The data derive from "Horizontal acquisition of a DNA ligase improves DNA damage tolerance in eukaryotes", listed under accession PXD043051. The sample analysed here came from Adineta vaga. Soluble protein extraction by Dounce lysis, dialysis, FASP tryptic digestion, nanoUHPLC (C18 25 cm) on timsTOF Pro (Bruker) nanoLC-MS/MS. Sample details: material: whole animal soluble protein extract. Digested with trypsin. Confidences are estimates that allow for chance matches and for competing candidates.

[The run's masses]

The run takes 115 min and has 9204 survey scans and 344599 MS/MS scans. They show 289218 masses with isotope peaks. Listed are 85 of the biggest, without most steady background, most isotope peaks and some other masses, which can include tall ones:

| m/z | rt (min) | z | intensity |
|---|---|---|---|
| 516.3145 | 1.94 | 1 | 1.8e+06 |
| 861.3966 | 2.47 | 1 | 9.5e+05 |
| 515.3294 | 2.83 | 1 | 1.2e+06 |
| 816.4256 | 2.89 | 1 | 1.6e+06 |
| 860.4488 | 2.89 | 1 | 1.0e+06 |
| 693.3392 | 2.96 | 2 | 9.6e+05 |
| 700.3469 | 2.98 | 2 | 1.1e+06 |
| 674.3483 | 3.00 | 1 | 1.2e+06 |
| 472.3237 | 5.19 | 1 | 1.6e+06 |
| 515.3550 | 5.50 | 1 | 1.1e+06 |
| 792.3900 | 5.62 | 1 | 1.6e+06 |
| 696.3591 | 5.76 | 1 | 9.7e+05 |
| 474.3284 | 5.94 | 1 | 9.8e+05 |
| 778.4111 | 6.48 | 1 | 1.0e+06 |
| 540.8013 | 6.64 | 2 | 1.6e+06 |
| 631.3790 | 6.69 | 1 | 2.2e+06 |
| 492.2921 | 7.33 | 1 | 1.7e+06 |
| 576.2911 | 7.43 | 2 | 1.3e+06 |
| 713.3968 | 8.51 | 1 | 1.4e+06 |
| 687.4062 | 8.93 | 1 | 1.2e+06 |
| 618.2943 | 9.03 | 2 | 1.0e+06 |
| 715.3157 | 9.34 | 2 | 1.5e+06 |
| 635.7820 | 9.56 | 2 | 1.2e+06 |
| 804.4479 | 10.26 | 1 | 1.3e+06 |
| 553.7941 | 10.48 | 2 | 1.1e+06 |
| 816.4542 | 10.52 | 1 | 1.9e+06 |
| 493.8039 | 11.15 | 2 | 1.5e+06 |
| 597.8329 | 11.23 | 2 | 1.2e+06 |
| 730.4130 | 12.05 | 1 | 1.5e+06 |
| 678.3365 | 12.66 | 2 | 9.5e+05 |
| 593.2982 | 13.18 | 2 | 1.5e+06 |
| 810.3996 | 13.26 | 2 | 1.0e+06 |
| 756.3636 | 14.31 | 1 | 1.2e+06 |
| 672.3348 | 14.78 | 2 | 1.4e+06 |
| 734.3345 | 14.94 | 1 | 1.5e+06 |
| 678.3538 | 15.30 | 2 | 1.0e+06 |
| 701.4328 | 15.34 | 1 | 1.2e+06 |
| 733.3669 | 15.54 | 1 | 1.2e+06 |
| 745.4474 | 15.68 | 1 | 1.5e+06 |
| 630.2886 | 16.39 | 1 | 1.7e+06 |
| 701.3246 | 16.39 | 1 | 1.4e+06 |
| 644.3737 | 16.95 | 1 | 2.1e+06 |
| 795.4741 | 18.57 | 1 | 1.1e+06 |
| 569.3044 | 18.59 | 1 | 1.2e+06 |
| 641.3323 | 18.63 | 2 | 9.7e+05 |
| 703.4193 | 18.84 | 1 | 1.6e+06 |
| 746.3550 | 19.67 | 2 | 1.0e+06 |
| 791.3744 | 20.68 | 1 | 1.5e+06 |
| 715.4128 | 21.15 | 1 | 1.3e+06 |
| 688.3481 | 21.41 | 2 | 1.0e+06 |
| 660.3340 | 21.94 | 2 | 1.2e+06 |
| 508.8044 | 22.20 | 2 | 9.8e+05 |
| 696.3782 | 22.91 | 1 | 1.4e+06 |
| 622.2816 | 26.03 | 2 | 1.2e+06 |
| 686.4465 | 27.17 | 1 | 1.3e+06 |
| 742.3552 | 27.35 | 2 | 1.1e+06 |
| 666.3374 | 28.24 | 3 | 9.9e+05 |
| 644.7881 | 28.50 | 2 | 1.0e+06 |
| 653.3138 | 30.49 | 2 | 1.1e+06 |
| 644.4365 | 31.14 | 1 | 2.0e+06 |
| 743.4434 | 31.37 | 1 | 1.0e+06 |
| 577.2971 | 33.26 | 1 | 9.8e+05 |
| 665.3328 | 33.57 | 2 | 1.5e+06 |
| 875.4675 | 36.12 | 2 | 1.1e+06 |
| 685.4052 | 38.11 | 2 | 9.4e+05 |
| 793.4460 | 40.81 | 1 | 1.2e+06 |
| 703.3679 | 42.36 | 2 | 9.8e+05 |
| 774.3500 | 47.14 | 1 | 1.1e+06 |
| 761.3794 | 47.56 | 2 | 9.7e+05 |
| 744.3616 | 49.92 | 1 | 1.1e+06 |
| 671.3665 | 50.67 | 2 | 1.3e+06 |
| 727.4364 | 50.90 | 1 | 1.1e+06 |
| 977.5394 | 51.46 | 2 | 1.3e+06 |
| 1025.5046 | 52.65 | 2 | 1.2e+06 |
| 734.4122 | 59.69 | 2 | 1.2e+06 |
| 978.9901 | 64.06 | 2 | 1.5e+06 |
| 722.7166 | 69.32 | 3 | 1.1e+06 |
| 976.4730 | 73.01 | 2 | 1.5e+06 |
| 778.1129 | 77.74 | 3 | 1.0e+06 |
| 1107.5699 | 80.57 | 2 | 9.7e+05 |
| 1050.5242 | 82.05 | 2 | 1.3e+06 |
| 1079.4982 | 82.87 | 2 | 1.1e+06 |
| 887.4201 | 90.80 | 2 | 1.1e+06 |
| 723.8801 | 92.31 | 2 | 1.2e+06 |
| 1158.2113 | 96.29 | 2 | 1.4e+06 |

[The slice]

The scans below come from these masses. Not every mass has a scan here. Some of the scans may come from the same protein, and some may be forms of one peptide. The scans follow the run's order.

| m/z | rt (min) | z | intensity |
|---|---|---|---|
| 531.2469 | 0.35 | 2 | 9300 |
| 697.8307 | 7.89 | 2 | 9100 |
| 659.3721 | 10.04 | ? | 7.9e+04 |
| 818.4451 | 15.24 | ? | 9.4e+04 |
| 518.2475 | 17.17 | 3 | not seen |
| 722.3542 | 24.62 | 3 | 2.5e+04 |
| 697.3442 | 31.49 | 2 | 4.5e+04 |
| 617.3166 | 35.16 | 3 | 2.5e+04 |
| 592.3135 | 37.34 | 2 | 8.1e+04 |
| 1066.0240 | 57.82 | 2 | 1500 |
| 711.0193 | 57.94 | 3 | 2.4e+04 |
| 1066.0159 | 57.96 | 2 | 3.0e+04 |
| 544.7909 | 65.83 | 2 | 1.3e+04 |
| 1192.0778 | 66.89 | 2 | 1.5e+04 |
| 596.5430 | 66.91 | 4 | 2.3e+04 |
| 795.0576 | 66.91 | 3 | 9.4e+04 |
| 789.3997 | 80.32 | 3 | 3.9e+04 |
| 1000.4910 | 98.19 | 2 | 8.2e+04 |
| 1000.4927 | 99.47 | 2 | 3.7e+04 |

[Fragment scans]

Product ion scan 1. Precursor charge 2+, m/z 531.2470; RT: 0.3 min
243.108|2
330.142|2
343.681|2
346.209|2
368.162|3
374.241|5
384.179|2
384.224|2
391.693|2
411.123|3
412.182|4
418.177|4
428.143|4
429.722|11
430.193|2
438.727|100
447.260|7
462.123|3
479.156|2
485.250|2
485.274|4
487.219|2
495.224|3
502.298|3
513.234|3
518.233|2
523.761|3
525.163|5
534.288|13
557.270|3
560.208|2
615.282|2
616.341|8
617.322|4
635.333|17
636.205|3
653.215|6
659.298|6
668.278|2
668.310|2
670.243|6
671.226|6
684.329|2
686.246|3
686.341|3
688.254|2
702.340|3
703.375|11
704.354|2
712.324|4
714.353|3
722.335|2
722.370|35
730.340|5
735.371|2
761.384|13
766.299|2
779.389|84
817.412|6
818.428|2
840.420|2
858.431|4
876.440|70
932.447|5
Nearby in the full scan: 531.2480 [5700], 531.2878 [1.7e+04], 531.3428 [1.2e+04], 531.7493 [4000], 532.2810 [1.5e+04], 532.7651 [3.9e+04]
Proposed peptide: EDNSNQINK (tentative, 45%); else EDNSNQLNK (tentative, 45%)
The I/L forms fit the peaks equally well.
What each peak is (best match):
* 703.375 = y6
* 616.341 = y5
* 817.412 = y7
* 670.243 = b6-H2O
* 671.226 = b6-NH3
* 374.241 = y3
* 932.447 = y8
* 485.274 = y4-NH3
* 428.143 = b4-H2O
* 686.341 = y6-NH3
* 502.298 = y4
* 343.681 = y6-NH3++
* 688.254 = b6

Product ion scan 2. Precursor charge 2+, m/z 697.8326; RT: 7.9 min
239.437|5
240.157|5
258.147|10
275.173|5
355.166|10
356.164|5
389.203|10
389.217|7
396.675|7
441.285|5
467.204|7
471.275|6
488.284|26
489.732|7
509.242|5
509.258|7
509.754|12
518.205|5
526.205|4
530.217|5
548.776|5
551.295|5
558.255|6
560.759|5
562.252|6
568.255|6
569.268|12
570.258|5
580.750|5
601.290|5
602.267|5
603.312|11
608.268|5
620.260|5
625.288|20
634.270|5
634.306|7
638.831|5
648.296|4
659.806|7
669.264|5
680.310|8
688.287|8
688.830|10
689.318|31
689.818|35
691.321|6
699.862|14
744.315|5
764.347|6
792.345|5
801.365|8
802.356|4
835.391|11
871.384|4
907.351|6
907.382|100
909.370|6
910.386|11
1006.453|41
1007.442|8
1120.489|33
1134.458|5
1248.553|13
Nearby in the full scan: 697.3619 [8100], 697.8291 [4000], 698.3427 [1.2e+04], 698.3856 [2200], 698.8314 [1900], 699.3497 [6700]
Proposed peptide: VYDREEDVNQK (fairly confident, 95%)
What each peak is:
* 907.382 = b7
* 1006.453 = b8
* 689.818 = p-NH3++ M+1
* 1120.489 = b9
* 689.318 = p-NH3++
* 488.284 = y4
* 1248.553 = b10
* 603.312 = y5
* 688.830 = p-H2O++
* 258.147 = y2-NH3
* 509.258 = y8++
* 389.217 = y3
* 396.675 = b6++
* 558.255 = y9-NH3++
* 275.173 = y2
* 560.759 = b9++
* 792.345 = b6
* 648.296 = y10++

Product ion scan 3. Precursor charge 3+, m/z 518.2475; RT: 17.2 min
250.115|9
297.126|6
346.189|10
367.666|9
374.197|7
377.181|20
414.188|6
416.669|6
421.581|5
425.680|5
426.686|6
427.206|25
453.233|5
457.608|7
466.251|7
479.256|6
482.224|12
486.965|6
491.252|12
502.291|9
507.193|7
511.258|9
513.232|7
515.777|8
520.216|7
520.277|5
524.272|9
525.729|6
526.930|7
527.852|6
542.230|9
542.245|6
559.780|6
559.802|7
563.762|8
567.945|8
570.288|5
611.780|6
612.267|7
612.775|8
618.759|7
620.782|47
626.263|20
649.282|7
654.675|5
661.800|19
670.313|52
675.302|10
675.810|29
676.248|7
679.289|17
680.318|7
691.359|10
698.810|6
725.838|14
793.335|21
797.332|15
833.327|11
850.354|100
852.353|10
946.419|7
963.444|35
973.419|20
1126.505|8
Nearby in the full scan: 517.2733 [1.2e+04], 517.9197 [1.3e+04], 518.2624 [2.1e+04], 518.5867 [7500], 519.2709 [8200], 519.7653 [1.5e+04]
Proposed peptide: NVVNYIGNHDHDR (confident, 99%)
What each peak is:
* 850.354 = y7
* 670.313 = y11++
* 620.782 = y10++
* 963.444 = y8
* 427.206 = y3
* 793.335 = y6
* 377.181 = internal VNY
* 661.800 = y11-NH3++
* 679.289 = y5
* 482.224 = y8++
* 833.327 = y7-NH3
* 542.230 = y4
* 563.762 = b10++
* 946.419 = y8-NH3
* 612.267 = y10-NH3++
* 416.669 = y7-H2O++
* 611.780 = y10-H2O++
* 414.188 = y10+++
* 425.680 = y7++

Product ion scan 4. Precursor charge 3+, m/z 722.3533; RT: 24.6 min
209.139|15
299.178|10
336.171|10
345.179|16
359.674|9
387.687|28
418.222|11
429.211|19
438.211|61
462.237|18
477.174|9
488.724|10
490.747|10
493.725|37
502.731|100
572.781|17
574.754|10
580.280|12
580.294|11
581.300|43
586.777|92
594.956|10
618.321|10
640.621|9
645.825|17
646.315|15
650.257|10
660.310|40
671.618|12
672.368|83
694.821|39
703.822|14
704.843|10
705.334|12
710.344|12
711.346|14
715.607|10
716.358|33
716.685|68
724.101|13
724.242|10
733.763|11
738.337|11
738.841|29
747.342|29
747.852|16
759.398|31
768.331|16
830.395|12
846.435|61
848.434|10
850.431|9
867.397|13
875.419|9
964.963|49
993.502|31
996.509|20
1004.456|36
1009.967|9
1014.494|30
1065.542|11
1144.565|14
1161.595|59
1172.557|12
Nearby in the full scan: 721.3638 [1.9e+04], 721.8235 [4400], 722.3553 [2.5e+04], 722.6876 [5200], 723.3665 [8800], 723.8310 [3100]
Proposed peptide: HVTQNHGTEPAFSSPLNSNK (confident, 99%)
What each peak is:
* 502.731 = b9++
* 586.777 = b11++
* 672.368 = y6
* 716.685 = p-NH3+++
* 438.211 = b8++
* 846.435 = y8
* 1161.595 = y11
* 964.963 = y18++
* 581.300 = y11++
* 660.310 = b12++
* 694.821 = b13-H2O++
* 493.725 = b9-H2O++
* 1004.456 = b9
* 716.358 = p-H2O+++
* 993.502 = y9
* 759.398 = y7
* 1014.494 = y19++
* 747.342 = b14++
* 738.841 = b14-NH3++
* 387.687 = b7++
* 429.211 = b8-H2O++
* 462.237 = y4
* 572.781 = y11-NH3++
* 645.825 = y12++
* 209.139 = a2
* 703.822 = b13++
* 1144.565 = y11-NH3
* 1172.557 = b11
* 580.280 = b5
* 738.337 = b14-H2O++
* 875.419 = b8
* 1009.967 = b19++

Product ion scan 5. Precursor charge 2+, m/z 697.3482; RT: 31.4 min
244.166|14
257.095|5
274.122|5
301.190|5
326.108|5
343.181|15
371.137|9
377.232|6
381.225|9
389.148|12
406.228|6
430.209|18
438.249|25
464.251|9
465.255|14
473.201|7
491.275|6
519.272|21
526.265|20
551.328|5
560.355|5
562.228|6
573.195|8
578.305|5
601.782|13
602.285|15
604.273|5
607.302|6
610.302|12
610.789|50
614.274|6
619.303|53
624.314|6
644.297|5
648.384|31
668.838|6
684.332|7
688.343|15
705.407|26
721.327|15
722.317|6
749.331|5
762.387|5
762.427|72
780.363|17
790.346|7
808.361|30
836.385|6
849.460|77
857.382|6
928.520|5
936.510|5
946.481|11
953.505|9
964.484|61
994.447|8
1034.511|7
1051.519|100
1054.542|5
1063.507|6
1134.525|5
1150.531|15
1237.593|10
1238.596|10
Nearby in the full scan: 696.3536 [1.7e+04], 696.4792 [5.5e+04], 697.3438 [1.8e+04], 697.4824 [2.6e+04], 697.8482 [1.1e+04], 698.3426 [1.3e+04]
Proposed peptide: GVWSDSGGPLGHPK (confident, 99%)
What each peak is:
* 1051.519 = y11
* 849.460 = y9
* 762.427 = y8
* 964.484 = y10
* 619.303 = y12++
* 610.789 = y12-NH3++
* 648.384 = y6
* 705.407 = y7
* 438.249 = y4
* 526.265 = y11++
* 430.209 = b4
* 1150.531 = b12
* 688.343 = p-H2O++
* 343.181 = b3
* 244.166 = y2
* 389.148 = internal WSD
* 610.302 = y12-H2O++
* 946.481 = y10-H2O
* 1238.596 = y12 M+1
* 1237.593 = y12
* 371.137 = internal WSD-H2O
* 381.225 = y3
* 668.838 = y13++
* 551.328 = y5
* 274.122 = internal WS

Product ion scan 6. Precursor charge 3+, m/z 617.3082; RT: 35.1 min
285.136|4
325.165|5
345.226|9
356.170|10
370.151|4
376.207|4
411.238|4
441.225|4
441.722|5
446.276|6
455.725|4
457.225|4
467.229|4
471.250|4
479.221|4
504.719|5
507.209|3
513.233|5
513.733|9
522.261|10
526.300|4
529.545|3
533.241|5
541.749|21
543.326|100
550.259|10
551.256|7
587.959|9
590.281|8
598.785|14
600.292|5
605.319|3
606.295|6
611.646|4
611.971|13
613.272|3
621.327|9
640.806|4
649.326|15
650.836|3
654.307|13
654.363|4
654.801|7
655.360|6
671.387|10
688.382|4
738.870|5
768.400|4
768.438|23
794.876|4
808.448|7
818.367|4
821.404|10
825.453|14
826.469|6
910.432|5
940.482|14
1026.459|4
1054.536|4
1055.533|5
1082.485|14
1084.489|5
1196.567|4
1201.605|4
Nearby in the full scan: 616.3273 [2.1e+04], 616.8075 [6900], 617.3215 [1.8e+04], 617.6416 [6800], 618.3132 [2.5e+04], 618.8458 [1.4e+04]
Proposed peptide: AHFGHVFNDGPQPTGLR (confident, 99%)
What each peak is:
* 543.326 = y5
* 768.438 = y7
* 541.749 = b10++
* 649.326 = b6
* 825.453 = y8
* 1082.485 = b10
* 940.482 = y9
* 654.307 = b12++
* 356.170 = b3
* 821.404 = y15++
* 671.387 = y6
* 522.261 = a5
* 550.259 = b5
* 621.327 = a6
* 345.226 = y3
* 590.281 = b11++
* 446.276 = y4
* 325.165 = b6++
* 738.870 = y14-H2O++
* 504.719 = b9-NH3++
* 910.432 = b8
* 513.233 = b9++
* 1055.533 = y10 M+1
* 376.207 = y7-NH3++
* 285.136 = internal HF
* 1054.536 = y10
* 526.300 = y5-NH3
* 1201.605 = y11
* 441.225 = internal FGHV
* 455.725 = b8++
* 654.363 = y6-NH3
* 650.836 = y12++

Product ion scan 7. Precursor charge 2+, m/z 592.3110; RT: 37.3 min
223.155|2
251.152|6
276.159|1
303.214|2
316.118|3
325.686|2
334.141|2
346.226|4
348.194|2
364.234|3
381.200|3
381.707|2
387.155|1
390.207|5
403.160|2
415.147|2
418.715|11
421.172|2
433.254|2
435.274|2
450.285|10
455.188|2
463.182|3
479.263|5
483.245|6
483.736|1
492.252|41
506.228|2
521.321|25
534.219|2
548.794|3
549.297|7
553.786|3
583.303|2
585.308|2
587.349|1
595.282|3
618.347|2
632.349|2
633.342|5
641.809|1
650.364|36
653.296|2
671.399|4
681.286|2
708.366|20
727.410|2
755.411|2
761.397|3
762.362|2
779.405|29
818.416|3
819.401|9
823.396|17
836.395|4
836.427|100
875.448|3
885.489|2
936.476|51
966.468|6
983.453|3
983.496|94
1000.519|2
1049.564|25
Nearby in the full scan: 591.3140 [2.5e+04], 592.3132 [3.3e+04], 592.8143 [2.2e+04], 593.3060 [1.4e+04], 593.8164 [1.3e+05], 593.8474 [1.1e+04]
Proposed peptide: SIFGEEAFKR (confident, 99%)
What each peak is:
* 836.427 = y7
* 983.496 = y8
* 492.252 = y8++
* 650.364 = y5
* 779.405 = y6
* 521.321 = y4
* 418.715 = y7++
* 450.285 = y3
* 819.401 = y7-NH3
* 483.245 = y8-H2O++
* 966.468 = y8-NH3
* 633.342 = y5-NH3
* 390.207 = y6++
* 463.182 = internal FGEE
* 818.416 = y7-H2O
* 548.794 = y9++
* 381.200 = y6-H2O++
* 761.397 = y6-H2O
* 334.141 = internal FGE
* 583.303 = p-H2O++
* 303.214 = y2
* 348.194 = b3
* 325.686 = y5++
* 632.349 = y5-H2O
* 433.254 = y3-NH3
* 483.736 = y8-NH3++

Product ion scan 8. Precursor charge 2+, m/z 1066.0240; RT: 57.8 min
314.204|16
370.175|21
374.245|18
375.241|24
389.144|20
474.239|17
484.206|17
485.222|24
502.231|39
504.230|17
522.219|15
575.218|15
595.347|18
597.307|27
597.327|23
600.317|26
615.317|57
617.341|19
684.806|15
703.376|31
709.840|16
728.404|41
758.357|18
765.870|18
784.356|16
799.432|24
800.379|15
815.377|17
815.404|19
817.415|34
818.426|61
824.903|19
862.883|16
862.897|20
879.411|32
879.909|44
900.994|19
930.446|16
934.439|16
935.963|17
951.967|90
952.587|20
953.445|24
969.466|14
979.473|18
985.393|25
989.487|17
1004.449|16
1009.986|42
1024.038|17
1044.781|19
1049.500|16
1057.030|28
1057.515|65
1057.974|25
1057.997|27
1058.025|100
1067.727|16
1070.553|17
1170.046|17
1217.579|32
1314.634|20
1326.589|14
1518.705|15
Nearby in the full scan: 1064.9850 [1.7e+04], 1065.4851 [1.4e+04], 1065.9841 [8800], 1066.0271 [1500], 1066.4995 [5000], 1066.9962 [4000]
Proposed peptide: IDWSLIADREDNSNQINK (confident, 99%)
What each peak is:
* 1058.025 = p-NH3++ M+1
* 951.967 = y16++
* 1057.515 = p-NH3++
* 615.317 = b5
* 879.909 = b15++ M+1
* 728.404 = b6
* 502.231 = b4
* 817.415 = y7
* 1217.579 = y10
* 879.411 = b15++
* 703.376 = y6
* 1057.030 = p-H2O++
* 597.307 = b5-H2O
* 600.317 = b10++
* 799.432 = b7
* 389.144 = internal DWS
* 1314.634 = b11
* 815.404 = y14++
* 758.357 = b13++
* 374.245 = y3
* 815.377 = b14++
* 935.963 = b16++
* 474.239 = a4
* 1070.553 = b9
* 800.379 = y7-NH3

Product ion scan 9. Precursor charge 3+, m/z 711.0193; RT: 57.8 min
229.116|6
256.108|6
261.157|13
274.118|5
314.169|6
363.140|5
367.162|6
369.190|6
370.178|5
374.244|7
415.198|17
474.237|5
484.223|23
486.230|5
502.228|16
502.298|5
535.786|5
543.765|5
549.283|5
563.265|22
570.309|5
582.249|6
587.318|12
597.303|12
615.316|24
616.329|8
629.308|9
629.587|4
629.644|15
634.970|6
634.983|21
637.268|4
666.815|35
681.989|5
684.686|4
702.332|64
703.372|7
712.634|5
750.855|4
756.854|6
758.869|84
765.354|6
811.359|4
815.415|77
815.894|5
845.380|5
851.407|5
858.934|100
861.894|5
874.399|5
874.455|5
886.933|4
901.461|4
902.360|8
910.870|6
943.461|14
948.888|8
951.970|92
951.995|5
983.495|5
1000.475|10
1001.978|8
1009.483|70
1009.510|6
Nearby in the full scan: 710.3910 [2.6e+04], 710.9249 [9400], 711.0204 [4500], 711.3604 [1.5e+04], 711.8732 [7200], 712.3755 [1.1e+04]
The same neutral mass as scan 8, at another charge and at about the same time. Recurring here: scan 8's b4, b5, y3, y6, y14++ and y16++.
Proposed peptide: IDWSLIADREDNSNQINK (confident, 99%)
What each peak is:
* 858.934 = y15++
* 951.970 = y16++
* 758.869 = y13++
* 815.415 = y14++
* 1009.483 = y17++
* 702.332 = y12++
* 666.815 = y11++
* 615.316 = b5
* 484.223 = b4-H2O
* 634.983 = y16+++
* 415.198 = b3
* 502.228 = b4
* 943.461 = y16-NH3++
* 261.157 = y2
* 597.303 = b5-H2O
* 587.318 = a5
* 1000.475 = y17-H2O++
* 703.372 = y6
* 374.244 = y3
* 229.116 = b2
* 256.108 = internal WS-H2O
* 274.118 = internal WS
* 474.237 = a4
* 535.786 = b9++
* 502.298 = y4

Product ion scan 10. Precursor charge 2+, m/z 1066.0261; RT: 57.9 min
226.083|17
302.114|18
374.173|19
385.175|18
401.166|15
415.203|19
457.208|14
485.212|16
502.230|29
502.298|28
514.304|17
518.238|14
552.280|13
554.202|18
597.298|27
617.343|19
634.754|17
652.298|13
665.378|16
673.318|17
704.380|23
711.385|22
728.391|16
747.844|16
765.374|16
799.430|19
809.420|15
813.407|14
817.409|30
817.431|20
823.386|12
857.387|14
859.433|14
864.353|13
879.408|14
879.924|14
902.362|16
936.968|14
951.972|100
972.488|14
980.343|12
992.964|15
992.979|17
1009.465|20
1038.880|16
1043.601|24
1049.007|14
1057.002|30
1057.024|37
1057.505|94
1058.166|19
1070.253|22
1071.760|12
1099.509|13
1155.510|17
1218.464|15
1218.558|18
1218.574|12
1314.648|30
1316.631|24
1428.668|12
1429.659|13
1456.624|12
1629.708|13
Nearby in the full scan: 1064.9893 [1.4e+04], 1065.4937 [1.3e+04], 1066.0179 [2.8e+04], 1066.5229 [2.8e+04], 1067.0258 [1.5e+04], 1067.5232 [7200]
Same neutral mass as scan 9, at another charge and at about the same time. The peaks in common include that scan's b3, b4, y4, y16++ and y17++.
Proposed peptide: IDWSLIADREDNSNQINK (confident, 99%)
What each peak is:
* 951.972 = y16++
* 1057.505 = p-NH3++
* 1057.024 = p-H2O++
* 817.409 = y7
* 1314.648 = b11
* 502.230 = b4
* 502.298 = y4
* 597.298 = b5-H2O
* 1009.465 = y17++
* 415.203 = b3
* 799.430 = b7
* 728.391 = b6
* 992.964 = b17++
* 879.408 = b15++
* 1429.659 = b12 M+1
* 1428.668 = b12

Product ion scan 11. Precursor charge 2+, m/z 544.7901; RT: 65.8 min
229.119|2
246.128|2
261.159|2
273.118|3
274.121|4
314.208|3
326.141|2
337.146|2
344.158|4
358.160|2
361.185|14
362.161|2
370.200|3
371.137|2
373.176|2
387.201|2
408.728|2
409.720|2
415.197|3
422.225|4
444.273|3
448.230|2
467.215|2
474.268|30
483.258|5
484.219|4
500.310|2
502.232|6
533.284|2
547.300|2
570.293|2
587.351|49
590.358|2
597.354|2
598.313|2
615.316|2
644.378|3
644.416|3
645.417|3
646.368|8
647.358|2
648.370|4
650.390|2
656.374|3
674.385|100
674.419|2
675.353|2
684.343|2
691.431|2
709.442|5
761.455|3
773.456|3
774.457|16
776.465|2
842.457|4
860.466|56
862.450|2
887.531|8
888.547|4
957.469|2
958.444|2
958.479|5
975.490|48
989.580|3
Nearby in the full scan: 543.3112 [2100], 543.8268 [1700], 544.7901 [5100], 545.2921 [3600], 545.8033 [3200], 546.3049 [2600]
Compared with scan 9, this peptide measures about 1042.47 Da lighter. Recurring here: that scan's b2, b3, b4 and b5.
Proposed peptide: IDWSLIADR (confident, 99%)
What each peak is:
* 674.385 = y6
* 860.466 = y7
* 587.351 = y5
* 975.490 = y8
* 474.268 = y4
* 361.185 = y3
* 502.232 = b4
* 842.457 = y7-H2O
* 344.158 = y3-NH3
* 274.121 = internal WS
* 422.225 = y7-NH3++
* 484.219 = b4-H2O
* 314.208 = internal SLI
* 656.374 = y6-H2O
* 415.197 = b3
* 273.118 = y2-NH3
* 229.119 = b2
* 615.316 = b5
* 387.201 = a3

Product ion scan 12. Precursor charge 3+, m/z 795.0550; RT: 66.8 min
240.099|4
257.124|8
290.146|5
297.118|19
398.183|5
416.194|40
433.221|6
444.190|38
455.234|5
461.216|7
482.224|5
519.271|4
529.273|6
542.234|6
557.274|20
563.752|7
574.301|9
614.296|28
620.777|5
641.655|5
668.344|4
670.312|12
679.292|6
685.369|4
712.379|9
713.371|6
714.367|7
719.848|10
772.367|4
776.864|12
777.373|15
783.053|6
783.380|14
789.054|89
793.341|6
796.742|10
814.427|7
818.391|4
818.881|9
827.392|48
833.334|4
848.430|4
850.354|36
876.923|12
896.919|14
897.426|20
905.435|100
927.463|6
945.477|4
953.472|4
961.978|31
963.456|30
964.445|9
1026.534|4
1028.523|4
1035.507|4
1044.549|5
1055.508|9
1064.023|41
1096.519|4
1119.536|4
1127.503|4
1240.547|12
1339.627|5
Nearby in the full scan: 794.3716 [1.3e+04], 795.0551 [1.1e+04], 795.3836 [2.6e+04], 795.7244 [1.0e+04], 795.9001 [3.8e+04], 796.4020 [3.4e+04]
Relative to scan 3, the neutral mass is about 830.42 Da heavier. The peaks in common include that scan's y4, y5, y6, y7, y8++, y10++ and y11++.
Proposed peptide: QQGFLGVTNVVNYIGNHDHDR (confident, 99%)
What each peak is:
* 905.435 = y16++
* 789.054 = p-H2O+++
* 827.392 = y14++
* 1064.023 = y19++
* 444.190 = b4-NH3
* 850.354 = y7
* 961.978 = y17++
* 614.296 = b6-NH3
* 557.274 = b5-NH3
* 897.426 = y16-NH3++ M+1
* 297.118 = b3-NH3
* 896.919 = y16-NH3++
* 876.923 = y15++
* 776.864 = y13++
* 670.312 = y11++
* 1240.547 = y10
* 719.848 = y12++
* 574.301 = b5
* 712.379 = b7-H2O
* 1055.508 = y19-NH3++
* 818.881 = y14-NH3++
* 257.124 = b2
* 563.752 = y9++
* 461.216 = b4
* 713.371 = b7-NH3
* 542.234 = y4
* 679.292 = y5
* 433.221 = a4
* 927.463 = b9-H2O
* 793.341 = y6
* 1339.627 = y11
* 482.224 = y8++
* 1044.549 = b10
* 620.777 = y10++
* 290.146 = y2
* 1096.519 = b20-NH3++
* 1119.536 = y20-NH3++
* 953.472 = y17-NH3++
* 818.391 = y14-H2O++
* 240.099 = b2-NH3
* 1026.534 = b10-H2O
* 833.334 = y7-NH3
* 1035.507 = y18++
* 945.477 = b9

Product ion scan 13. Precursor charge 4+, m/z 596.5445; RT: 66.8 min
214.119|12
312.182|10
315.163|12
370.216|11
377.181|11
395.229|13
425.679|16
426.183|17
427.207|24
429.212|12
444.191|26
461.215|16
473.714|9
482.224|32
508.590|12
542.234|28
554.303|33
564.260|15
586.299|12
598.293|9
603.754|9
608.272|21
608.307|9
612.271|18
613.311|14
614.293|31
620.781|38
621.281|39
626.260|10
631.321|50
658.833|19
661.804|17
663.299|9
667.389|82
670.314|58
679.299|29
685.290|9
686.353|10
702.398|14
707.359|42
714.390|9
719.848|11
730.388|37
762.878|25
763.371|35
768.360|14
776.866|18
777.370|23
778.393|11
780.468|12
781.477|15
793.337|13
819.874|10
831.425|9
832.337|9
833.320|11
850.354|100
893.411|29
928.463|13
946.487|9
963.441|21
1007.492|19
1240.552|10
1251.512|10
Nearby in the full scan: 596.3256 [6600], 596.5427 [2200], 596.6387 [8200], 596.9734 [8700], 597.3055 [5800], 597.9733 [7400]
Same neutral mass as scan 12, in a different charge state and at about the same time. Shared peaks include that scan's y6, y7, y8++, y10, y10++, y11++, y12++ and y13++.
Proposed peptide: QQGFLGVTNVVNYIGNHDHDR (confident, 99%)
What each peak is:
* 850.354 = y7
* 670.314 = y11++
* 631.321 = b6
* 621.281 = y10++ M+1
* 620.781 = y10++
* 730.388 = b7
* 482.224 = y8++
* 614.293 = b6-NH3
* 679.299 = y5
* 542.234 = y4
* 444.191 = b4-NH3
* 427.207 = y3
* 777.370 = y13++ M+1
* 963.441 = y8
* 612.271 = y10-NH3++
* 776.866 = y13++
* 426.183 = y7++ M+1
* 661.804 = y11-NH3++
* 425.679 = y7++
* 461.215 = b4
* 702.398 = a7
* 613.311 = b6-H2O
* 768.360 = y13-NH3++
* 928.463 = b9-NH3
* 793.337 = y6
* 214.119 = internal NV
* 719.848 = y12++
* 377.181 = internal VNY
* 833.320 = y7-NH3
* 1240.552 = y10
* 831.425 = b8
* 473.714 = y8-NH3++
* 832.337 = y7-H2O

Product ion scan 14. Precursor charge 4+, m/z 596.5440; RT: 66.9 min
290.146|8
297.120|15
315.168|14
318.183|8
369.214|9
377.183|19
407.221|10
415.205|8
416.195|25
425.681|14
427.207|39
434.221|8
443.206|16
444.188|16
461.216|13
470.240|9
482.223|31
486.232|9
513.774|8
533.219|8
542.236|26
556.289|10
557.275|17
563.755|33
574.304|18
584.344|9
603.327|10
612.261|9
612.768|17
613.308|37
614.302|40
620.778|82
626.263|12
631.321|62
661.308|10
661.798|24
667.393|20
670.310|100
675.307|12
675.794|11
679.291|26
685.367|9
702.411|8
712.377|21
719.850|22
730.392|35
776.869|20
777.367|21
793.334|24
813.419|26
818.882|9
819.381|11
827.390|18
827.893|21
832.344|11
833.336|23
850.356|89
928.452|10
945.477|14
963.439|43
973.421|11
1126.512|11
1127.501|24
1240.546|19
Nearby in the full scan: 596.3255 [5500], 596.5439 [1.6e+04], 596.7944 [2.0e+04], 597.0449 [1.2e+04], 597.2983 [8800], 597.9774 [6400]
The same precursor as scan 13 and at about the same time. The peaks in common include scan 13's y7++, y8, y8++, y10, y10++, y11++, y12++ and y13++.
Proposed peptide: QQGFLGVTNVVNYIGNHDHDR (confident, 99%)
What each peak is:
* 670.310 = y11++
* 850.356 = y7
* 620.778 = y10++
* 631.321 = b6
* 963.439 = y8
* 614.302 = b6-NH3
* 427.207 = y3
* 613.308 = b6-H2O
* 730.392 = b7
* 563.755 = y9++
* 482.223 = y8++
* 542.236 = y4
* 813.419 = b8-H2O
* 679.291 = y5
* 661.798 = y11-NH3++
* 793.334 = y6
* 833.336 = y7-NH3
* 719.850 = y12++
* 777.367 = y13++ M+1
* 827.893 = y14++ M+1
* 712.377 = b7-H2O
* 776.869 = y13++
* 1240.546 = y10
* 377.183 = internal VNY
* 827.390 = y14++
* 574.304 = b5
* 557.275 = b5-NH3
* 443.206 = b4-H2O
* 444.188 = b4-NH3
* 297.120 = b3-NH3
* 945.477 = b9
* 315.168 = internal VTN
* 425.681 = y7++
* 461.216 = b4
* 819.381 = y14-NH3++ M+1
* 1126.512 = y9
* 832.344 = y7-H2O
* 556.289 = b5-H2O
* 928.452 = b9-NH3
* 603.327 = a6
* 661.308 = y11-H2O++
* 612.261 = y10-NH3++
* 818.882 = y14-NH3++
* 290.146 = y2
* 318.183 = internal GFL

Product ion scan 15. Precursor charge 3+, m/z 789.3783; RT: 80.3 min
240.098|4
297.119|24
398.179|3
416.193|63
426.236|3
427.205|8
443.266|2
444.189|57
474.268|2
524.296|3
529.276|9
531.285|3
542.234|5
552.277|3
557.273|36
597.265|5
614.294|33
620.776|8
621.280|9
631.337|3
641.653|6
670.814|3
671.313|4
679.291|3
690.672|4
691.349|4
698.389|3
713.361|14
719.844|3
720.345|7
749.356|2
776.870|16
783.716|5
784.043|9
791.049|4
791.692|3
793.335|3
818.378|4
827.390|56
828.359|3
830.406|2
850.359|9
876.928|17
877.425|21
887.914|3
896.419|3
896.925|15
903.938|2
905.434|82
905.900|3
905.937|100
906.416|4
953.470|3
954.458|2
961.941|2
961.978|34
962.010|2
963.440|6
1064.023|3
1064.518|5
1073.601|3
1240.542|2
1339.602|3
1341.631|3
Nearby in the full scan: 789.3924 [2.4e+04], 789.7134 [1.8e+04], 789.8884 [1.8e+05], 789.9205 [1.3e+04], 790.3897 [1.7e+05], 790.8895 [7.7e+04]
Relative to scan 12, this peptide measures about 17.03 Da lighter. The peaks in common include scan 12's y10++, y12++, y13++, y14++, y15++, y16++, y17++ and y19++. Moved by the same mass: scan 12's b2 to 240.098, b4 to 444.189, b5 to 557.273.
Proposed peptide: (-17.03)-QQGFLGVTNVVNYIGNHDHDR (confident, 99%)
What each peak is:
* 905.937 = y16++ M+1
* 905.434 = y16++
* 416.193 = a4
* 444.189 = b4
* 827.390 = y14++
* 557.273 = b5
* 961.978 = y17++
* 614.294 = b6
* 297.119 = b3
* 877.425 = y15++ M+1
* 876.928 = y15++
* 776.870 = y13++
* 896.925 = y16-NH3++
* 713.361 = b7
* 621.280 = y10++ M+1
* 529.276 = a5
* 850.359 = y7
* 620.776 = y10++
* 427.205 = y3
* 963.440 = y8
* 1064.518 = y19++ M+1
* 597.265 = b6-NH3
* 542.234 = y4
* 690.672 = y18+++
* 818.378 = y14-H2O++
* 240.098 = b2
* 679.291 = y5
* 793.335 = y6
* 953.470 = y17-NH3++
* 719.844 = y12++
* 1064.023 = y19++
* 1240.542 = y10

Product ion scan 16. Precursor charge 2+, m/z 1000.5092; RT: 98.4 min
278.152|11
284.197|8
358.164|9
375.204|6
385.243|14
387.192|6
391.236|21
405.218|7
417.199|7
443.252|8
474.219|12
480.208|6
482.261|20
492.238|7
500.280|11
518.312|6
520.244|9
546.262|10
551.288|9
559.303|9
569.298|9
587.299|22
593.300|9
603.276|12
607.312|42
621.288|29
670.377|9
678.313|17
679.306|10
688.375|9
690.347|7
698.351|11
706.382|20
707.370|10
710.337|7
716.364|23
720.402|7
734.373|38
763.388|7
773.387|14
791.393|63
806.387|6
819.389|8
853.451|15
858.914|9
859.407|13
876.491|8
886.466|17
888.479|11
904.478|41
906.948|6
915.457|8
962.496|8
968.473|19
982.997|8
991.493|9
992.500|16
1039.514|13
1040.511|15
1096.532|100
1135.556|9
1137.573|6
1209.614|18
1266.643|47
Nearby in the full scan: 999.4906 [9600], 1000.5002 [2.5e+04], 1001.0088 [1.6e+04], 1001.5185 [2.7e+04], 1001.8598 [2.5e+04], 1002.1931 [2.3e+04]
Proposed peptide: GIITDSFGIGADFVSEIMK (leaning, 75%)
What each peak is:
* 1096.532 = y10
* 791.393 = b8
* 1266.643 = y12
* 607.312 = y5
* 904.478 = b9
* 734.373 = b7
* 716.364 = b7-H2O
* 587.299 = b6
* 391.236 = y3
* 482.261 = b5-H2O
* 706.382 = y6
* 968.473 = y8
* 1209.614 = y11
* 886.466 = b9-H2O
* 1040.511 = y9 M+1
* 853.451 = y7
* 385.243 = b4
* 773.387 = b8-H2O
* 1039.514 = y9
* 698.351 = y13-H2O++
* 278.152 = y2
* 500.280 = b5
* 707.370 = y13++
* 569.298 = b6-H2O
* 688.375 = y6-H2O
* 858.914 = y16++
* 991.493 = p-H2O++
* 443.252 = internal IITD
* 284.197 = b3
* 915.457 = y17++
* 417.199 = internal ITDS
* 906.948 = y17-NH3++
* 375.204 = internal FGIG

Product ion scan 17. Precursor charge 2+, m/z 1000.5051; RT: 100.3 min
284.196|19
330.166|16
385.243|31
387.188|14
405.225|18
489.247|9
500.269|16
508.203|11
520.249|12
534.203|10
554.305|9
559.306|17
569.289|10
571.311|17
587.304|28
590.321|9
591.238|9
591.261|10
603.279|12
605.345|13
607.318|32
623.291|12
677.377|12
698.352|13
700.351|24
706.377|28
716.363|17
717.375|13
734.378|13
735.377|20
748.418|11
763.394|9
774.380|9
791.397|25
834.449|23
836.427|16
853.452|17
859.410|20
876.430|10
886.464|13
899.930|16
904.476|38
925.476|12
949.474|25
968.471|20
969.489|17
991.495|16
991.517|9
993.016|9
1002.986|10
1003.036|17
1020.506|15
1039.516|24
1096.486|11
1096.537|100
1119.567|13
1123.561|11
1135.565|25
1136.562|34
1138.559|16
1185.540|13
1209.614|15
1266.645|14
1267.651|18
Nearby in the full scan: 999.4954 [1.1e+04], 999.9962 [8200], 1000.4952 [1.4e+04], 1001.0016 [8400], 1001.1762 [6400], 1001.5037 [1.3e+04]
Proposed peptide: GIITDSFGIGADFVSEIMK (leaning, 75%)
What each peak is:
* 1096.537 = y10
* 904.476 = b9
* 607.318 = y5
* 385.243 = b4
* 706.377 = y6
* 587.304 = b6
* 791.397 = b8
* 1039.516 = y9
* 968.471 = y8
* 284.196 = b3
* 1267.651 = y12 M+1
* 559.306 = a6
* 853.452 = y7
* 716.363 = b7-H2O
* 991.495 = p-H2O++
* 330.166 = internal ITD
* 500.269 = b5
* 836.427 = y7-NH3
* 1209.614 = y11
* 1266.645 = y12
* 734.378 = b7
* 886.464 = b9-H2O
* 698.352 = y13-H2O++
* 569.289 = b6-H2O
* 763.394 = a8

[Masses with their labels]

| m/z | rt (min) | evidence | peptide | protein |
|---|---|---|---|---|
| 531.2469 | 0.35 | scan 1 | EDNSNQINK (I or L uncertain) | Glycosyl hydrolase family 13 catalytic domain-containing protein (A0A813N6P2) |
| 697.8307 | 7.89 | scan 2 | VYDREEDVNQK | Zinc finger CHCC-type domain-containing protein (A0A815HBC2) |
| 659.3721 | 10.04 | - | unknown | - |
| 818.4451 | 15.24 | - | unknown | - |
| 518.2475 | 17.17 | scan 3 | NVVNYIGNHDHDR | Glycosyl hydrolase family 13 catalytic domain-containing protein (A0A813N6P2) |
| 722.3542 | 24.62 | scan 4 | HVTQNHGTEPAFSSPLNSNK | Peptide-methionine (R)-S-oxide reductase (A0A815UBH5) |
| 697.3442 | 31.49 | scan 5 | GVWSDSGGPLGHPK | Zinc finger CHCC-type domain-containing protein (A0A815HBC2) |
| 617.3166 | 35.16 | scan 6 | AHFGHVFNDGPQPTGLR | Peptide-methionine (R)-S-oxide reductase (A0A815UBH5) |
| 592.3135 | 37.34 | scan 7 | SIFGEEAFKR | Glycosyl hydrolase family 13 catalytic domain-containing protein (A0A813N6P2) |
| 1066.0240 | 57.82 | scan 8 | IDWSLIADREDNSNQINK | Glycosyl hydrolase family 13 catalytic domain-containing protein (A0A813N6P2) |
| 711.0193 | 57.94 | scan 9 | IDWSLIADREDNSNQINK | Glycosyl hydrolase family 13 catalytic domain-containing protein (A0A813N6P2) |
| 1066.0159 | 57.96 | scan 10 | IDWSLIADREDNSNQINK | Glycosyl hydrolase family 13 catalytic domain-containing protein (A0A813N6P2) |
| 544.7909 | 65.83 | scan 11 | IDWSLIADR | Glycosyl hydrolase family 13 catalytic domain-containing protein (A0A813N6P2) |
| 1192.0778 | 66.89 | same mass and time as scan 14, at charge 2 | QQGFLGVTNVVNYIGNHDHDR | Glycosyl hydrolase family 13 catalytic domain-containing protein (A0A813N6P2) |
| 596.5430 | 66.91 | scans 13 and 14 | QQGFLGVTNVVNYIGNHDHDR | Glycosyl hydrolase family 13 catalytic domain-containing protein (A0A813N6P2) |
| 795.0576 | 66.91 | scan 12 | QQGFLGVTNVVNYIGNHDHDR | Glycosyl hydrolase family 13 catalytic domain-containing protein (A0A813N6P2) |
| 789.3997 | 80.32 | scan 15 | (-17.03)-QQGFLGVTNVVNYIGNHDHDR | Glycosyl hydrolase family 13 catalytic domain-containing protein (A0A813N6P2) |
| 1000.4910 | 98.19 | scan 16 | GIITDSFGIGADFVSEIMK (uncertain) | - |
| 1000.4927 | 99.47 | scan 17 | GIITDSFGIGADFVSEIMK (uncertain) | - |

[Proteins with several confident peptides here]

- Scans 1, 3, 7, 8, 9, 10, 11, 12, 13, 14 and 15: 6 peptides of Glycosyl hydrolase family 13 catalytic domain-containing protein (EDS130_LOCUS1055, A0A813N6P2, Adineta ricciae). These scans cover residues 445-465, 475-484 and 520-537 of its 694 residues.
- Scans 2 and 5: 2 peptides of Zinc finger CHCC-type domain-containing protein (BJG266_LOCUS8705, A0A815HBC2, Adineta steineri). These scans cover residues 39-49 and 110-123 of its 184 residues.
- Scans 4 and 6: 2 peptides of Peptide-methionine (R)-S-oxide reductase (XAT740_LOCUS40256, A0A815UBH5, Adineta ricciae). These scans cover residues 38-57 and 118-134 of its 147 residues.